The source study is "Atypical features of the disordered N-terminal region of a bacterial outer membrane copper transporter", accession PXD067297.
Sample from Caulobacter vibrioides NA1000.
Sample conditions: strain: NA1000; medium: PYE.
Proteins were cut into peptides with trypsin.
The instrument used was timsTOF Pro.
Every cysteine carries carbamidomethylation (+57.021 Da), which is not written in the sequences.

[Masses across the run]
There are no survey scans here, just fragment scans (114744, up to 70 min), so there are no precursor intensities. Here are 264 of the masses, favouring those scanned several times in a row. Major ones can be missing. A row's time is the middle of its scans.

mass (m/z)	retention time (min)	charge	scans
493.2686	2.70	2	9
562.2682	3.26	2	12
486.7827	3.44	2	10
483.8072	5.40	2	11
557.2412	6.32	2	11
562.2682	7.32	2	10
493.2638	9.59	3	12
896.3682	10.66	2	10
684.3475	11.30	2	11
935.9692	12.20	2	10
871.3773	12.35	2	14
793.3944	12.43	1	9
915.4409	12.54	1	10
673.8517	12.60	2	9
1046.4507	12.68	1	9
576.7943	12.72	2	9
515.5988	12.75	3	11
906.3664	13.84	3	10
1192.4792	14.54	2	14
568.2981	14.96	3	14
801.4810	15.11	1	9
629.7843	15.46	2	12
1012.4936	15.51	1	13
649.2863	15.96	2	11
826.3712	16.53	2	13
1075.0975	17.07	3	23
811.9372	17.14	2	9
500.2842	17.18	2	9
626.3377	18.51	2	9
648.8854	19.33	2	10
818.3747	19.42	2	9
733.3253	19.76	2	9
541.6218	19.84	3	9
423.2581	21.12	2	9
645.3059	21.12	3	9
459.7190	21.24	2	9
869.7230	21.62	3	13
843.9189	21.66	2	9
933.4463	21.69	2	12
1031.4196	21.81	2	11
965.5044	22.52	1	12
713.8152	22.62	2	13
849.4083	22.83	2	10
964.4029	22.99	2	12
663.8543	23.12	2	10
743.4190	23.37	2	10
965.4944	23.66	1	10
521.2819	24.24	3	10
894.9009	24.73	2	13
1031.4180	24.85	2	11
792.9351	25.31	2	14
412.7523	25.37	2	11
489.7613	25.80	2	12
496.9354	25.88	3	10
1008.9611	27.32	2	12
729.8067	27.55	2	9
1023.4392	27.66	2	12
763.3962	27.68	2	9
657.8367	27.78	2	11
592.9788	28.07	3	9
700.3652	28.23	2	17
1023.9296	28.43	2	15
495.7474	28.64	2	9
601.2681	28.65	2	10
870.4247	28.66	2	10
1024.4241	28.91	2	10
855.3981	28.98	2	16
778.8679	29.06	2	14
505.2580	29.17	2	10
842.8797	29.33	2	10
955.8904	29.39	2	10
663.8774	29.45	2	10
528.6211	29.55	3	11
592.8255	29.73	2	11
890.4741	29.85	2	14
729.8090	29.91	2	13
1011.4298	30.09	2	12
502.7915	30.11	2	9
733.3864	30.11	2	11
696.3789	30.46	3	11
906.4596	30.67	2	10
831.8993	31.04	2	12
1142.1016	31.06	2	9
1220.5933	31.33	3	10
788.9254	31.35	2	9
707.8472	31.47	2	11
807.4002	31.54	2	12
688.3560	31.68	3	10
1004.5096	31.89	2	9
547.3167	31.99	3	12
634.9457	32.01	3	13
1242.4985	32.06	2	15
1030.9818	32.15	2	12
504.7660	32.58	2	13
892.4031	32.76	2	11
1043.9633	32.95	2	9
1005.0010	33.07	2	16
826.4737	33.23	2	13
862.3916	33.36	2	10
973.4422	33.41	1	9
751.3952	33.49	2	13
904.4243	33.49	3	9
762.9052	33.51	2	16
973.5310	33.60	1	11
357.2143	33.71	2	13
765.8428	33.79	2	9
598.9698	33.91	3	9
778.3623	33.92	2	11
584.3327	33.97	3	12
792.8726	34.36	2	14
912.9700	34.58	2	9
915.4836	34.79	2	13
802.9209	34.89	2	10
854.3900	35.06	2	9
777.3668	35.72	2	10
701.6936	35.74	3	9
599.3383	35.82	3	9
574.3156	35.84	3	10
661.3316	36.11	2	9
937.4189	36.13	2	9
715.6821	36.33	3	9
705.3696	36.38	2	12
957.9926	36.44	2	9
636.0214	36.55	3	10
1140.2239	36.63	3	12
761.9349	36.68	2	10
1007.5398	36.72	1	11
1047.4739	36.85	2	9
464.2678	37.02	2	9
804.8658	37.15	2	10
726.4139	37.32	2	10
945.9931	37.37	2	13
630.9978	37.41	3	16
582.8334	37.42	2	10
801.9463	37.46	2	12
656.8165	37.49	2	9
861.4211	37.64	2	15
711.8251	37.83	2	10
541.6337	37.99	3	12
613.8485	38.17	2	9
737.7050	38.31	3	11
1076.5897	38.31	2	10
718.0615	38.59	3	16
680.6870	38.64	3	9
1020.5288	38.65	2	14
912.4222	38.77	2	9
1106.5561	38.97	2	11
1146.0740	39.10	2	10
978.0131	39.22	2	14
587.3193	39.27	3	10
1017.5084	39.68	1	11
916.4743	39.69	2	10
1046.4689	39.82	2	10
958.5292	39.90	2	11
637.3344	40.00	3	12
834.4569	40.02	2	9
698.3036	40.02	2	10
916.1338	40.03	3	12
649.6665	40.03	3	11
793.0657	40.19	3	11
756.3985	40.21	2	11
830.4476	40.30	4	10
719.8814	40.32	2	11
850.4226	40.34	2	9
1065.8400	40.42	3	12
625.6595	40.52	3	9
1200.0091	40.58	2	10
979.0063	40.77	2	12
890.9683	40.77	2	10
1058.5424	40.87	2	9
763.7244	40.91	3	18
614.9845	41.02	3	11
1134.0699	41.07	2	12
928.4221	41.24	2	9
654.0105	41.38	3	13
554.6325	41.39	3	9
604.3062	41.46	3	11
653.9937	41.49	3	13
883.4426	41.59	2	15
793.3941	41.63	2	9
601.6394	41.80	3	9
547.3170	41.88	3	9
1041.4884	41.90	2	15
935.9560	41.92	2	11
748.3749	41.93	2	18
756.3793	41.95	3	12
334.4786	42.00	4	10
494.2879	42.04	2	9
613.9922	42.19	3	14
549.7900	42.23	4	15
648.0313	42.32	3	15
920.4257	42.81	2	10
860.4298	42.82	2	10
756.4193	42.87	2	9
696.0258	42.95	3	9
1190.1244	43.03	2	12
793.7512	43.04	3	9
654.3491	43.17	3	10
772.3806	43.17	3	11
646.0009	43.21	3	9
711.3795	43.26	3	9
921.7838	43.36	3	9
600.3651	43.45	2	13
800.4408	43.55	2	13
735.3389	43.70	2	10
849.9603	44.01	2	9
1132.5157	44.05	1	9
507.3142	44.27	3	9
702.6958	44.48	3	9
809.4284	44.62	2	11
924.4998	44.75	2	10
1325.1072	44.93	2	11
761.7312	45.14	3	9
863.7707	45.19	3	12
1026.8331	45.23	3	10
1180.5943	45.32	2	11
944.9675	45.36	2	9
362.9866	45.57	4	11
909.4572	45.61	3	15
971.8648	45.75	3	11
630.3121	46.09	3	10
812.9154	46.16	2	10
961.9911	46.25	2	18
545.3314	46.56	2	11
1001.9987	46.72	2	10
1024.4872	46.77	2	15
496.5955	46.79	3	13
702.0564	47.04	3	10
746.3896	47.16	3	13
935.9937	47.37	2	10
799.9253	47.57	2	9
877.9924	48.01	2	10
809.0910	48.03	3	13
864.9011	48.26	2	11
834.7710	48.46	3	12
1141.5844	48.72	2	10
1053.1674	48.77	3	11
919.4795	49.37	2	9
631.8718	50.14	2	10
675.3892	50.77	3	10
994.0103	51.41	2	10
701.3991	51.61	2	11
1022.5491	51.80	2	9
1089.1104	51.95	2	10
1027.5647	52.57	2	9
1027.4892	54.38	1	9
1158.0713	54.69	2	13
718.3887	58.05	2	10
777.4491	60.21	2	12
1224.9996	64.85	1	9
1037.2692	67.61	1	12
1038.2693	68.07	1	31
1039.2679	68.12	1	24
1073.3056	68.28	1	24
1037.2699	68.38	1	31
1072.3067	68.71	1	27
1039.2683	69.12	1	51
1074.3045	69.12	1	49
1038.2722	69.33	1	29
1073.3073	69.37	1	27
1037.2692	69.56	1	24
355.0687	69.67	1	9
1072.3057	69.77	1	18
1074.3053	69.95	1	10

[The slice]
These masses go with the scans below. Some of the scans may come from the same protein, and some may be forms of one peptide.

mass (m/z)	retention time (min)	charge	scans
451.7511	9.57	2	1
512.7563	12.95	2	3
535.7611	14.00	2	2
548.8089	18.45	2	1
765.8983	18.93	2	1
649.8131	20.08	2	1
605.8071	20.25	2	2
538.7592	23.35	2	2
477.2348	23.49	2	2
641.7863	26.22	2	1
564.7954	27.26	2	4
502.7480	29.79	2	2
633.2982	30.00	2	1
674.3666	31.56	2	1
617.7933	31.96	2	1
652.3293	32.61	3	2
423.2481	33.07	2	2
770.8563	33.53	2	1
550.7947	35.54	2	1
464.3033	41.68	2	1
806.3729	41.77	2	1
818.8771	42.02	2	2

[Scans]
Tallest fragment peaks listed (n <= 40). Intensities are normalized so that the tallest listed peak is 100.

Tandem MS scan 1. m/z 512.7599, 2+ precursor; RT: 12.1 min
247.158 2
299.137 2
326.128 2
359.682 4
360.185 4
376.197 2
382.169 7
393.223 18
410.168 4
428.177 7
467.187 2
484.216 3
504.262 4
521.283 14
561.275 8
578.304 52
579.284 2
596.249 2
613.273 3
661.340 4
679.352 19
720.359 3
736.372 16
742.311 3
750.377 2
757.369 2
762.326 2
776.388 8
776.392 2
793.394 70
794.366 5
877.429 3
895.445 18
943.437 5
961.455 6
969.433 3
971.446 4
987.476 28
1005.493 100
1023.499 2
Peptide matches: none found
Seems to contain ions of: QTGGTGQFAR (2+, m/z 511.75): 393.22 [y3], 521.28 [y4], 578.30 [y5], 679.35 [y6], 736.37 [y7], 793.39 [y8]

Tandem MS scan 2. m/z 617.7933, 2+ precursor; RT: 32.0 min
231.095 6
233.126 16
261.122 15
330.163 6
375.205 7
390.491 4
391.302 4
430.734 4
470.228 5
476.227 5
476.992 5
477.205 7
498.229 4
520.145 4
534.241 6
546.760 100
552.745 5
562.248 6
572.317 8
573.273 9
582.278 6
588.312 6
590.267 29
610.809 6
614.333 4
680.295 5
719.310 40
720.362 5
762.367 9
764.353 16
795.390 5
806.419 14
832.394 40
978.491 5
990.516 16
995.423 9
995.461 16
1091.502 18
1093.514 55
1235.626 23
Peptide matches:
  AAPYIENWDR (confidence 0.99)
Protein: Protein FlbA (flbA, P21296)
What each peak is: 476.23 [y3], 590.27 [y4], 719.31 [y5], 832.39 [y6], 995.46 [y7], 498.23 [y7++], 546.76 [y8++], 582.28 [y9++], 573.27 [y9-H2O++], 233.13 [internal-PY-CO], 261.12 [internal-PY]

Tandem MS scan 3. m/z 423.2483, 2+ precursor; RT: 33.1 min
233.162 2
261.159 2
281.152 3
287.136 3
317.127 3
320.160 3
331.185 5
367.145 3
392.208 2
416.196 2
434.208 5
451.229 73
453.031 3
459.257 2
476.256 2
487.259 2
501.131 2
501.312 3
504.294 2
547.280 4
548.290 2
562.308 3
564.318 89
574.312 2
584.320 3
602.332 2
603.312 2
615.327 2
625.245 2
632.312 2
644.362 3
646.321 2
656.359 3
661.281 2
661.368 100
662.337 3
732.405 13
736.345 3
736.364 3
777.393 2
Peptide matches:
  LAPLFER (confidence 0.99)
Protein: Protein FlbA (flbA, P21296)
What each peak is: 451.23 [y3], 564.32 [y4], 661.37 [y5], 331.19 [y5++], 732.41 [y6], 287.14 [y2-NH3], 434.21 [y3-NH3], 547.28 [y4-NH3], 261.16 [internal-LF], 487.26 [internal-PLFE]

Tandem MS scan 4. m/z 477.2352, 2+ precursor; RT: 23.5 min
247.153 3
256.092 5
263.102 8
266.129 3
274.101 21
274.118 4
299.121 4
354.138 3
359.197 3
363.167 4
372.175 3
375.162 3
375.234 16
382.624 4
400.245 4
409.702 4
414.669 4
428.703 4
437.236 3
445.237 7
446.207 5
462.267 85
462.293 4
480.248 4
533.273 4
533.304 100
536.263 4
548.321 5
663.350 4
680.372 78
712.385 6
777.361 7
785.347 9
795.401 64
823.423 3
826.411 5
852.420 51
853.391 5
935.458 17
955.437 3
Peptide matches:
  TGDFASSLR (confidence 0.99)
Protein: Protein FlbA (flbA, P21296)
What each peak is: 375.23 [y3], 462.27 [y4], 533.30 [y5], 680.37 [y6], 795.40 [y7], 852.42 [y8], 274.10 [b3], 445.24 [y4-NH3], 663.35 [y6-NH3], 256.09 [b3-H2O], 263.10 [internal-DF]

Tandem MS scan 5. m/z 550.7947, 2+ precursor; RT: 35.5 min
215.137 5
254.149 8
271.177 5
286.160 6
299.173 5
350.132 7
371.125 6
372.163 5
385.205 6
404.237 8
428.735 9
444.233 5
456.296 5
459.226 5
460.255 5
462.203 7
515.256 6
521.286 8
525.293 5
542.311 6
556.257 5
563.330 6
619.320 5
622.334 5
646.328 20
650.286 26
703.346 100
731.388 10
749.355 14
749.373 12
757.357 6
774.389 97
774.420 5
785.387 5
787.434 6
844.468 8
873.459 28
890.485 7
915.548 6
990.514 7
Peptide matches:
  GAVVAGWGDLR (confidence 0.99)
Protein: Capsular polysaccharide biosynthesis protein (CCNA_00668, A0A0H3C7I7)
What each peak is: 460.26 [y4], 646.33 [y5], 703.35 [y6], 774.39 [y7], 873.46 [y8], 271.18 [y2-NH3], 757.36 [y7-NH3]

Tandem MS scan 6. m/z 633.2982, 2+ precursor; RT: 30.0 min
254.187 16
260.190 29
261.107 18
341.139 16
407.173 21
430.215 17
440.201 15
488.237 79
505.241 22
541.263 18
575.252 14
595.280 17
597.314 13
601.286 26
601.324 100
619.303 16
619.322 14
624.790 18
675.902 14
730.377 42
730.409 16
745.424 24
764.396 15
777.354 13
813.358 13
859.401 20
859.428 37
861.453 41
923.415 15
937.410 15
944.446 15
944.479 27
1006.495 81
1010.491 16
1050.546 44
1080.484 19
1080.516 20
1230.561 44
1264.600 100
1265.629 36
Peptide matches:
  WGVEQAADYAR (confidence 0.60)
  none of these (confidence 0.40)
Protein: Toxin ParE1 (parE1, Q9A9T8), if the peptide is right
What each peak is: 595.28 [y5], 923.42 [y8], 777.35 [y7-NH3], 624.79 [precursor-NH3++]

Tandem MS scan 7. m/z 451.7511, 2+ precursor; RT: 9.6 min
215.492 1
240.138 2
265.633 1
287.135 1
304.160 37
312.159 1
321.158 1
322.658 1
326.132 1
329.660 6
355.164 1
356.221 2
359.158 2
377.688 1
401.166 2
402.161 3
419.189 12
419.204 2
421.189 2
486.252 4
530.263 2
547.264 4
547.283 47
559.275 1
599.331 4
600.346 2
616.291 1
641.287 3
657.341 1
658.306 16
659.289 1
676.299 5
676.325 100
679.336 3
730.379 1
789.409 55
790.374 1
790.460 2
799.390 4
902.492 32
Peptide matches:
  LLEKDER (confidence 0.99)
Protein: Protein FlbA (flbA, P21296)
What each peak is: 304.16 [y2], 419.19 [y3], 547.28 [y4], 676.33 [y5], 789.41 [y6], 356.22 [b3], 287.14 [y2-NH3], 402.16 [y3-NH3], 265.63 [y4-NH3++], 329.66 [y5-H2O++], 902.49 [precursor], 486.25 [internal-LEKD]

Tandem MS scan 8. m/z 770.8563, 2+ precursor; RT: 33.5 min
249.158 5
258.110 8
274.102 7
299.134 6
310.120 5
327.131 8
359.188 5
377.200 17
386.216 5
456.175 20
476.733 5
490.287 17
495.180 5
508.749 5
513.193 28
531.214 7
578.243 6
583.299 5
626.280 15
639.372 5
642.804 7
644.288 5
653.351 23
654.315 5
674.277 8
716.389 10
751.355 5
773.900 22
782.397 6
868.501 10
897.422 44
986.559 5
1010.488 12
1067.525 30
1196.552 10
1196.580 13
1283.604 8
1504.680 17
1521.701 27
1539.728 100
Peptide matches:
  EGASEGLDEYLETK (confidence 0.99)
Protein: Succinic semialdehyde dehydrogenase (CCNA_03242, A0A0H3CEE2)
What each peak is: 377.20 [y3], 490.29 [y4], 653.35 [y5], 782.40 [y6], 897.42 [y7], 1067.53 [y9], 1196.58 [y10], 1283.60 [y11], 258.11 [b3], 531.21 [b6], 644.29 [b7], 359.19 [y3-H2O], 327.13 [b4-H2O], 456.18 [b5-H2O], 513.19 [b6-H2O], 626.28 [b7-H2O], 274.10 [internal-SEG]

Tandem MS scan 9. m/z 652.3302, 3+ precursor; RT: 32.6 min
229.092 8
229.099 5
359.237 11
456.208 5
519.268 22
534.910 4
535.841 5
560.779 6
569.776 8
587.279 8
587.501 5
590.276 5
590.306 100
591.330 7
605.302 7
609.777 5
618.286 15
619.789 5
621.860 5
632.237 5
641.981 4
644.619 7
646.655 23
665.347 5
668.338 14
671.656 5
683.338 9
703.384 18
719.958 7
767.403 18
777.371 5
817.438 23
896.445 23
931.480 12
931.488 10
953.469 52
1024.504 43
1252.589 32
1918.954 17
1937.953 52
Peptide matches:
  LARPDDVEGANNLACALR (confidence 0.99)
Protein: Protein FlbA (flbA, P21296)
What each peak is: 359.24 [y3], 519.27 [y4], 590.31 [y5], 703.38 [y6], 817.44 [y7], 931.48 [y8], 668.34 [b6], 767.40 [b7], 896.45 [b8], 953.47 [b9], 1024.50 [b10], 569.78 [b11++], 1252.59 [b12], 683.34 [b13++], 560.78 [b11-H2O++], 618.29 [b12-NH3++], 646.66 [precursor-NH3+++], 229.09 [internal-NN]

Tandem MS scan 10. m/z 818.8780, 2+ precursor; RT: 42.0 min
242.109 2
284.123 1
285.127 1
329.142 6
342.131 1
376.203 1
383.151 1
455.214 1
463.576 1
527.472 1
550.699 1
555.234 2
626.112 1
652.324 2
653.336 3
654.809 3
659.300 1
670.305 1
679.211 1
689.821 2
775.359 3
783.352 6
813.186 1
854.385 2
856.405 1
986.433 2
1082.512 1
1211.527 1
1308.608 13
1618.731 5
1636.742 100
Peptide matches:
  SPGSPEDLAMMQFAR (confidence 0.99)
Protein: Protein FlbA (flbA, P21296)
What each peak is: 652.32 [y5], 1082.51 [y9], 1308.61 [y11], 654.81 [y11++], 775.36 [y14++], 242.11 [b3], 329.14 [b4], 555.23 [b6], 783.35 [b8], 854.39 [b9], 376.20 [y3-NH3], 1636.74 [precursor], 342.13 [internal-PED], 455.21 [internal-PEDL]

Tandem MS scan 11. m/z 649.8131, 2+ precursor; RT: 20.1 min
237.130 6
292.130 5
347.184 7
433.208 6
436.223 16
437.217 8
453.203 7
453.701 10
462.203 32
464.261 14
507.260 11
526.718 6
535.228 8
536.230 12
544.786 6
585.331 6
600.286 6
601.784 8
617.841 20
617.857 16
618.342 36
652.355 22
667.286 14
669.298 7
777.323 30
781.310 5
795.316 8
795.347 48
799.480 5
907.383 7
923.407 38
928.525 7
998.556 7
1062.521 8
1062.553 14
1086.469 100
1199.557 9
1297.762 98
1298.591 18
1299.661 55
Peptide matches:
  VLYQQCAGTMK (confidence 0.99)
Protein: Succinic semialdehyde dehydrogenase (CCNA_03242, A0A0H3CEE2)
What each peak is: 436.22 [y4], 507.26 [y5], 667.29 [y6], 795.35 [y7], 923.41 [y8], 462.20 [y8++], 1086.47 [y9], 1199.56 [y10], 600.29 [y10++], 453.20 [y8-H2O++], 535.23 [y9-NH3++]

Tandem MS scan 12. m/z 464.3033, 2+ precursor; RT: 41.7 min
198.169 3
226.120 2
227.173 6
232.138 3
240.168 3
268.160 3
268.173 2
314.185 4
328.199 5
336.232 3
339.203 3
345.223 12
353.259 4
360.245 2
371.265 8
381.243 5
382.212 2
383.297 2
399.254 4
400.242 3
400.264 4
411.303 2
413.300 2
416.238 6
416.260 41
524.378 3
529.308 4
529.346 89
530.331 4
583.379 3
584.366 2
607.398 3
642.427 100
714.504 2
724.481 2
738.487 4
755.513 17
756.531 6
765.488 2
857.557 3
Peptide matches:
  ATILLALGR (confidence 0.99)
Protein: Protein FlbA (flbA, P21296)
What each peak is: 232.14 [y2], 345.22 [y3], 416.26 [y4], 529.35 [y5], 642.43 [y6], 755.51 [y7], 399.25 [b4], 583.38 [b6], 328.20 [y3-NH3], 738.49 [y7-NH3], 268.16 [b3-H2O], 381.24 [b4-H2O], 371.27 [a4], 227.17 [internal-IL]

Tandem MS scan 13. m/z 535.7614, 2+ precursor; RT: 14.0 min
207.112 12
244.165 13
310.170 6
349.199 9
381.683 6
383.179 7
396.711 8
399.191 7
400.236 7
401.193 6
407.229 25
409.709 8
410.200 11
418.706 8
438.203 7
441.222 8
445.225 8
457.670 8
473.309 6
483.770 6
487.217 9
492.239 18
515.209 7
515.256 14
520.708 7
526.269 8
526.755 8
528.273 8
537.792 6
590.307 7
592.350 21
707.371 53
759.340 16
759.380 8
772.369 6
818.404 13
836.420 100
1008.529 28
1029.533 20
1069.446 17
Peptide matches: unknown

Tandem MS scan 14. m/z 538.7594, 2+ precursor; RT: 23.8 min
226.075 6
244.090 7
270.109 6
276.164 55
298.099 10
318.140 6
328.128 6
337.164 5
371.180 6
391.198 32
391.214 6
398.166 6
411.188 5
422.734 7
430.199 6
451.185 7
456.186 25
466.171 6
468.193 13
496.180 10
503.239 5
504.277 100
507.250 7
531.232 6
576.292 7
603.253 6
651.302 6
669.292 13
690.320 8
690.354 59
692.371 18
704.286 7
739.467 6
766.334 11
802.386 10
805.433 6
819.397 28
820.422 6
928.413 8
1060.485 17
Peptide matches: no peptide assigned

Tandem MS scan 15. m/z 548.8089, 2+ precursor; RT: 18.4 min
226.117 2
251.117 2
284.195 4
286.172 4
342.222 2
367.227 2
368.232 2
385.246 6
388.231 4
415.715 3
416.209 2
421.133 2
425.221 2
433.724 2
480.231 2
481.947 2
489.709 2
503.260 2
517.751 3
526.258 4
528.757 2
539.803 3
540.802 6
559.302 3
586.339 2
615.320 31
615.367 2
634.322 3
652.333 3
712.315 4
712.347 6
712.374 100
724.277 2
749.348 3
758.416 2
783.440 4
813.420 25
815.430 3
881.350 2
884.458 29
Peptide matches:
  VLATPGPASGAR (confidence 0.90)
Protein: Capsular polysaccharide biosynthesis protein (CCNA_00668, A0A0H3C7I7)
What each peak is: 615.32 [y7], 712.37 [y8], 813.42 [y9], 884.46 [y10], 284.20 [b3], 385.25 [b4], 433.72 [y10-H2O++], 539.80 [precursor-H2O++], 226.12 [internal-GPA]

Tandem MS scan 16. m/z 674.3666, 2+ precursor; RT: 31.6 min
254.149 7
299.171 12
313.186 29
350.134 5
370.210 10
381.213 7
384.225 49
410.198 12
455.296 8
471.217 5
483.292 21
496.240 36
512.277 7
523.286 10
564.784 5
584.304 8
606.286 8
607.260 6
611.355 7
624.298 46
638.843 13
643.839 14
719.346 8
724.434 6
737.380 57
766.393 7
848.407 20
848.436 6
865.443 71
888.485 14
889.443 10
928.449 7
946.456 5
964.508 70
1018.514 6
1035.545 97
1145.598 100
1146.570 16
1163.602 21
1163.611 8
Peptide matches:
  AIQAVQLQDYAK (confidence 0.99)
Protein: Protein FlbA (flbA, P21296)
What each peak is: 381.21 [y3], 496.24 [y4], 624.30 [y5], 737.38 [y6], 865.44 [y7], 964.51 [y8], 1035.55 [y9], 1163.60 [y10], 638.84 [y11++], 313.19 [b3], 384.23 [b4], 483.29 [b5], 611.36 [b6], 724.43 [b7], 606.29 [y5-H2O], 848.41 [y7-NH3], 1018.51 [y9-NH3], 1145.60 [y10-H2O], 1146.57 [y10-NH3], 455.30 [a5], 299.17 [internal-QAV], 350.13 [internal-DYA], 370.21 [internal-QLQ]

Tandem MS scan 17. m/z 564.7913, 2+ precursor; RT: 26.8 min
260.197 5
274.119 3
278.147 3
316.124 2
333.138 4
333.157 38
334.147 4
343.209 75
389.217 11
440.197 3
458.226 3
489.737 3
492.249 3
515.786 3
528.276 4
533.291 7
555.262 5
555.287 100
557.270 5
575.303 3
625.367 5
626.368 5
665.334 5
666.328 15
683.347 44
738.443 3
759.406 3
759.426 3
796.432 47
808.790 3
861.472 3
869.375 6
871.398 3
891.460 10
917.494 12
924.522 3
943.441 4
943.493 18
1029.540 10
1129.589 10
Peptide matches:
  NAFLQPDPAR (confidence 0.99)
Protein: Protein FlbA (flbA, P21296)
What each peak is: 343.21 [y3], 555.29 [y5], 278.15 [y5++], 683.35 [y6], 796.43 [y7], 943.49 [y8], 333.16 [b3], 665.33 [y6-H2O], 666.33 [y6-NH3], 557.27 [b5-NH3], 389.22 [internal-FLQ]

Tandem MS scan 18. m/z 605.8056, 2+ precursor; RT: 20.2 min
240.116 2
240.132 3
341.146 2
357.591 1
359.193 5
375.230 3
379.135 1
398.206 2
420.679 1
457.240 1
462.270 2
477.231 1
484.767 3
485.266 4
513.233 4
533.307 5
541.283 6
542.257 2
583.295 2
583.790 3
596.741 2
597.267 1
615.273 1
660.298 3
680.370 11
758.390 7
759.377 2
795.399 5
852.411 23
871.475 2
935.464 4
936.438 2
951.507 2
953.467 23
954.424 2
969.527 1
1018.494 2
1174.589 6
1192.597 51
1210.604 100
Against scan 4, the neutral mass is about 257.14 Da heavier. The peaks in common include scan 4's y3, y4, y5, y6, y7 and y8.
Peptide matches:
  EKTGDFASSLR (confidence 0.99)
Protein: Protein FlbA (flbA, P21296)
What each peak is: 375.23 [y3], 462.27 [y4], 533.31 [y5], 680.37 [y6], 795.40 [y7], 398.21 [y7++], 852.41 [y8], 953.47 [y9], 477.23 [y9++], 541.28 [y10++], 359.19 [b3], 935.46 [y9-H2O], 936.44 [y9-NH3], 240.13 [b2-H2O], 513.23 [b5-H2O], 660.30 [b6-H2O], 1018.49 [b10-H2O], 1210.60 [precursor]

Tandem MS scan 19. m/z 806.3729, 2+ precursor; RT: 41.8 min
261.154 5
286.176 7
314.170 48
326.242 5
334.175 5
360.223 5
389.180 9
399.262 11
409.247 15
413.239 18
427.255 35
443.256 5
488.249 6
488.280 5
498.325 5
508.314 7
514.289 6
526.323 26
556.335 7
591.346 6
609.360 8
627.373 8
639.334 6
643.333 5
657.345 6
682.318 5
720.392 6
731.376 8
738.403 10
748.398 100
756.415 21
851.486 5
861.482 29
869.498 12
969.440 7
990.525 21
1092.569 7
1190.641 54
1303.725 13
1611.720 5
Peptide matches:
  ADLDDIWTYSEQR (confidence 0.60)
  none of these (confidence 0.40)
Protein: Toxin ParE1 (parE1, Q9A9T8), if the peptide is right
What each peak is: 682.32 [y5], 969.44 [y7], 1611.72 [precursor]

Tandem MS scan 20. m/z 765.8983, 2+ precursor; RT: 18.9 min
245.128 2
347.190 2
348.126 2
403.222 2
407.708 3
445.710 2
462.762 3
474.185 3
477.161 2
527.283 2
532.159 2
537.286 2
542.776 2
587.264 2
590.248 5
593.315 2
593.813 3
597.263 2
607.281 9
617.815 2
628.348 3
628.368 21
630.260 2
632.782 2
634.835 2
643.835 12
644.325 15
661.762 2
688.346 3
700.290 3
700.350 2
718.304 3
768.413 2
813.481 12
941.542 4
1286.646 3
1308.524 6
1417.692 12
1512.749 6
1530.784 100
Peptide matches:
  LMTDEQGKPLAEAK (confidence 0.99)
Protein: Succinic semialdehyde dehydrogenase (CCNA_03242, A0A0H3CEE2)
What each peak is: 347.19 [y3], 628.37 [y6], 813.48 [y8], 941.54 [y9], 593.32 [y11++], 1286.65 [y12], 643.84 [y12++], 1417.69 [y13], 245.13 [b2], 590.25 [b5], 718.30 [b6], 462.76 [y9-NH3++], 527.28 [y10-NH3++], 634.84 [y12-H2O++], 700.35 [y13-H2O++], 700.29 [b6-H2O], 1530.78 [precursor], 474.19 [internal-TDEQ], 477.16 [internal-MTDE], 593.81 [y11++ 13C]

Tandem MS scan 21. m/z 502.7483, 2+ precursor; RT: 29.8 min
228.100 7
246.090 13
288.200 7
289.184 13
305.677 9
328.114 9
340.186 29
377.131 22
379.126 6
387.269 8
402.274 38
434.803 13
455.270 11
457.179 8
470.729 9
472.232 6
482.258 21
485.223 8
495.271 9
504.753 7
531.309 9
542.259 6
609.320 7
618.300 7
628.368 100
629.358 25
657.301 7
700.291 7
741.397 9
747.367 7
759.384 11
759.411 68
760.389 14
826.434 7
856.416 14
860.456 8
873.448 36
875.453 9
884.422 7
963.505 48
Peptide matches:
  MNMPELAAK (confidence 0.99)
Protein: Protein FlbA (flbA, P21296)
What each peak is: 289.18 [y3], 402.27 [y4], 531.31 [y5], 628.37 [y6], 759.41 [y7], 873.45 [y8], 246.09 [b2], 377.13 [b3], 305.68 [y6-H2O++], 741.40 [y7-H2O], 856.42 [y8-NH3], 340.19 [internal-PEL], 482.26 [internal-PELAA]

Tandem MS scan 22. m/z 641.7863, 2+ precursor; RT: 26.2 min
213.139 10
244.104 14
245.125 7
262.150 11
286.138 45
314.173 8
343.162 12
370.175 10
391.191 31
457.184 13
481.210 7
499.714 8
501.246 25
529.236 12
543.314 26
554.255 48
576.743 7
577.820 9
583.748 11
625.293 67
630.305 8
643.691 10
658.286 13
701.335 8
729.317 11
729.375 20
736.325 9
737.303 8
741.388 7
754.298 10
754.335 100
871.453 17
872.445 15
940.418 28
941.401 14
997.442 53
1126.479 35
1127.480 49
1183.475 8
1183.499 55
Peptide matches:
  VGEGWEAYESR (confidence 0.99)
Protein: Protein FlbA (flbA, P21296)
What each peak is: 262.15 [y2], 391.19 [y3], 554.26 [y4], 625.29 [y5], 754.34 [y6], 940.42 [y7], 997.44 [y8], 1126.48 [y9], 1183.50 [y10], 286.14 [b3], 343.16 [b4], 529.24 [b5], 658.29 [b6], 729.32 [b7], 245.13 [y2-NH3], 736.33 [y6-H2O], 737.30 [y6-NH3], 583.75 [y10-NH3++], 501.25 [a5]

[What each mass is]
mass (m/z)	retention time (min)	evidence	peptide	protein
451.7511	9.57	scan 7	LLEKDER	flbA
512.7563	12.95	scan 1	not assigned	-
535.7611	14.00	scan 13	not assigned	-
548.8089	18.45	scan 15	VLATPGPASGAR	Capsular polysaccharide biosynthesis protein (A0A0H3C7I7)
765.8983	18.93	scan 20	LMTDEQGKPLAEAK	Succinic semialdehyde dehydrogenase (A0A0H3CEE2)
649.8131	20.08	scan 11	VLYQQCAGTMK	Succinic semialdehyde dehydrogenase (A0A0H3CEE2)
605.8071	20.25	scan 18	EKTGDFASSLR	flbA
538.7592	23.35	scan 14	not assigned	-
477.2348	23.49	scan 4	TGDFASSLR	flbA
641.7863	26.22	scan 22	VGEGWEAYESR	flbA
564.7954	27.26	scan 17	NAFLQPDPAR	flbA
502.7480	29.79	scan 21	MNMPELAAK	flbA
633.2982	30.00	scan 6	WGVEQAADYAR (uncertain)	parE1, if the peptide is right
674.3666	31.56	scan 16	AIQAVQLQDYAK	flbA
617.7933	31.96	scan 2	AAPYIENWDR	flbA
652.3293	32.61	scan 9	LARPDDVEGANNLACALR	flbA
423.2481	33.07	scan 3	LAPLFER	flbA
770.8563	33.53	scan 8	EGASEGLDEYLETK	Succinic semialdehyde dehydrogenase (A0A0H3CEE2)
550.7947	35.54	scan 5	GAVVAGWGDLR	Capsular polysaccharide biosynthesis protein (A0A0H3C7I7)
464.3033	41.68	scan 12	ATILLALGR	flbA
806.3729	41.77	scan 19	ADLDDIWTYSEQR (uncertain)	parE1, if the peptide is right
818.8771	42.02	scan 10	SPGSPEDLAMMQFAR	flbA

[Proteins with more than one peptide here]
- Scans 2, 3, 4, 7, 9, 10, 12, 16, 17, 18, 21 and 22: 12 peptides of Protein FlbA (flbA, P21296). These scans cover residues 64-75, 83-89, 102-112, 138-146, 153-170, 256-290, 357-363, 385-394 and 419-428 of its 596 residues.
- Scans 5 and 15: 2 peptides of Capsular polysaccharide biosynthesis protein (CCNA_00668, A0A0H3C7I7). These scans cover residues 106-116 and 199-210 of its 350 residues.
- Scans 8, 11 and 20: 3 peptides of Succinic semialdehyde dehydrogenase (CCNA_03242, A0A0H3CEE2). These scans cover residues 92-105, 240-250 and 463-476 of its 485 residues.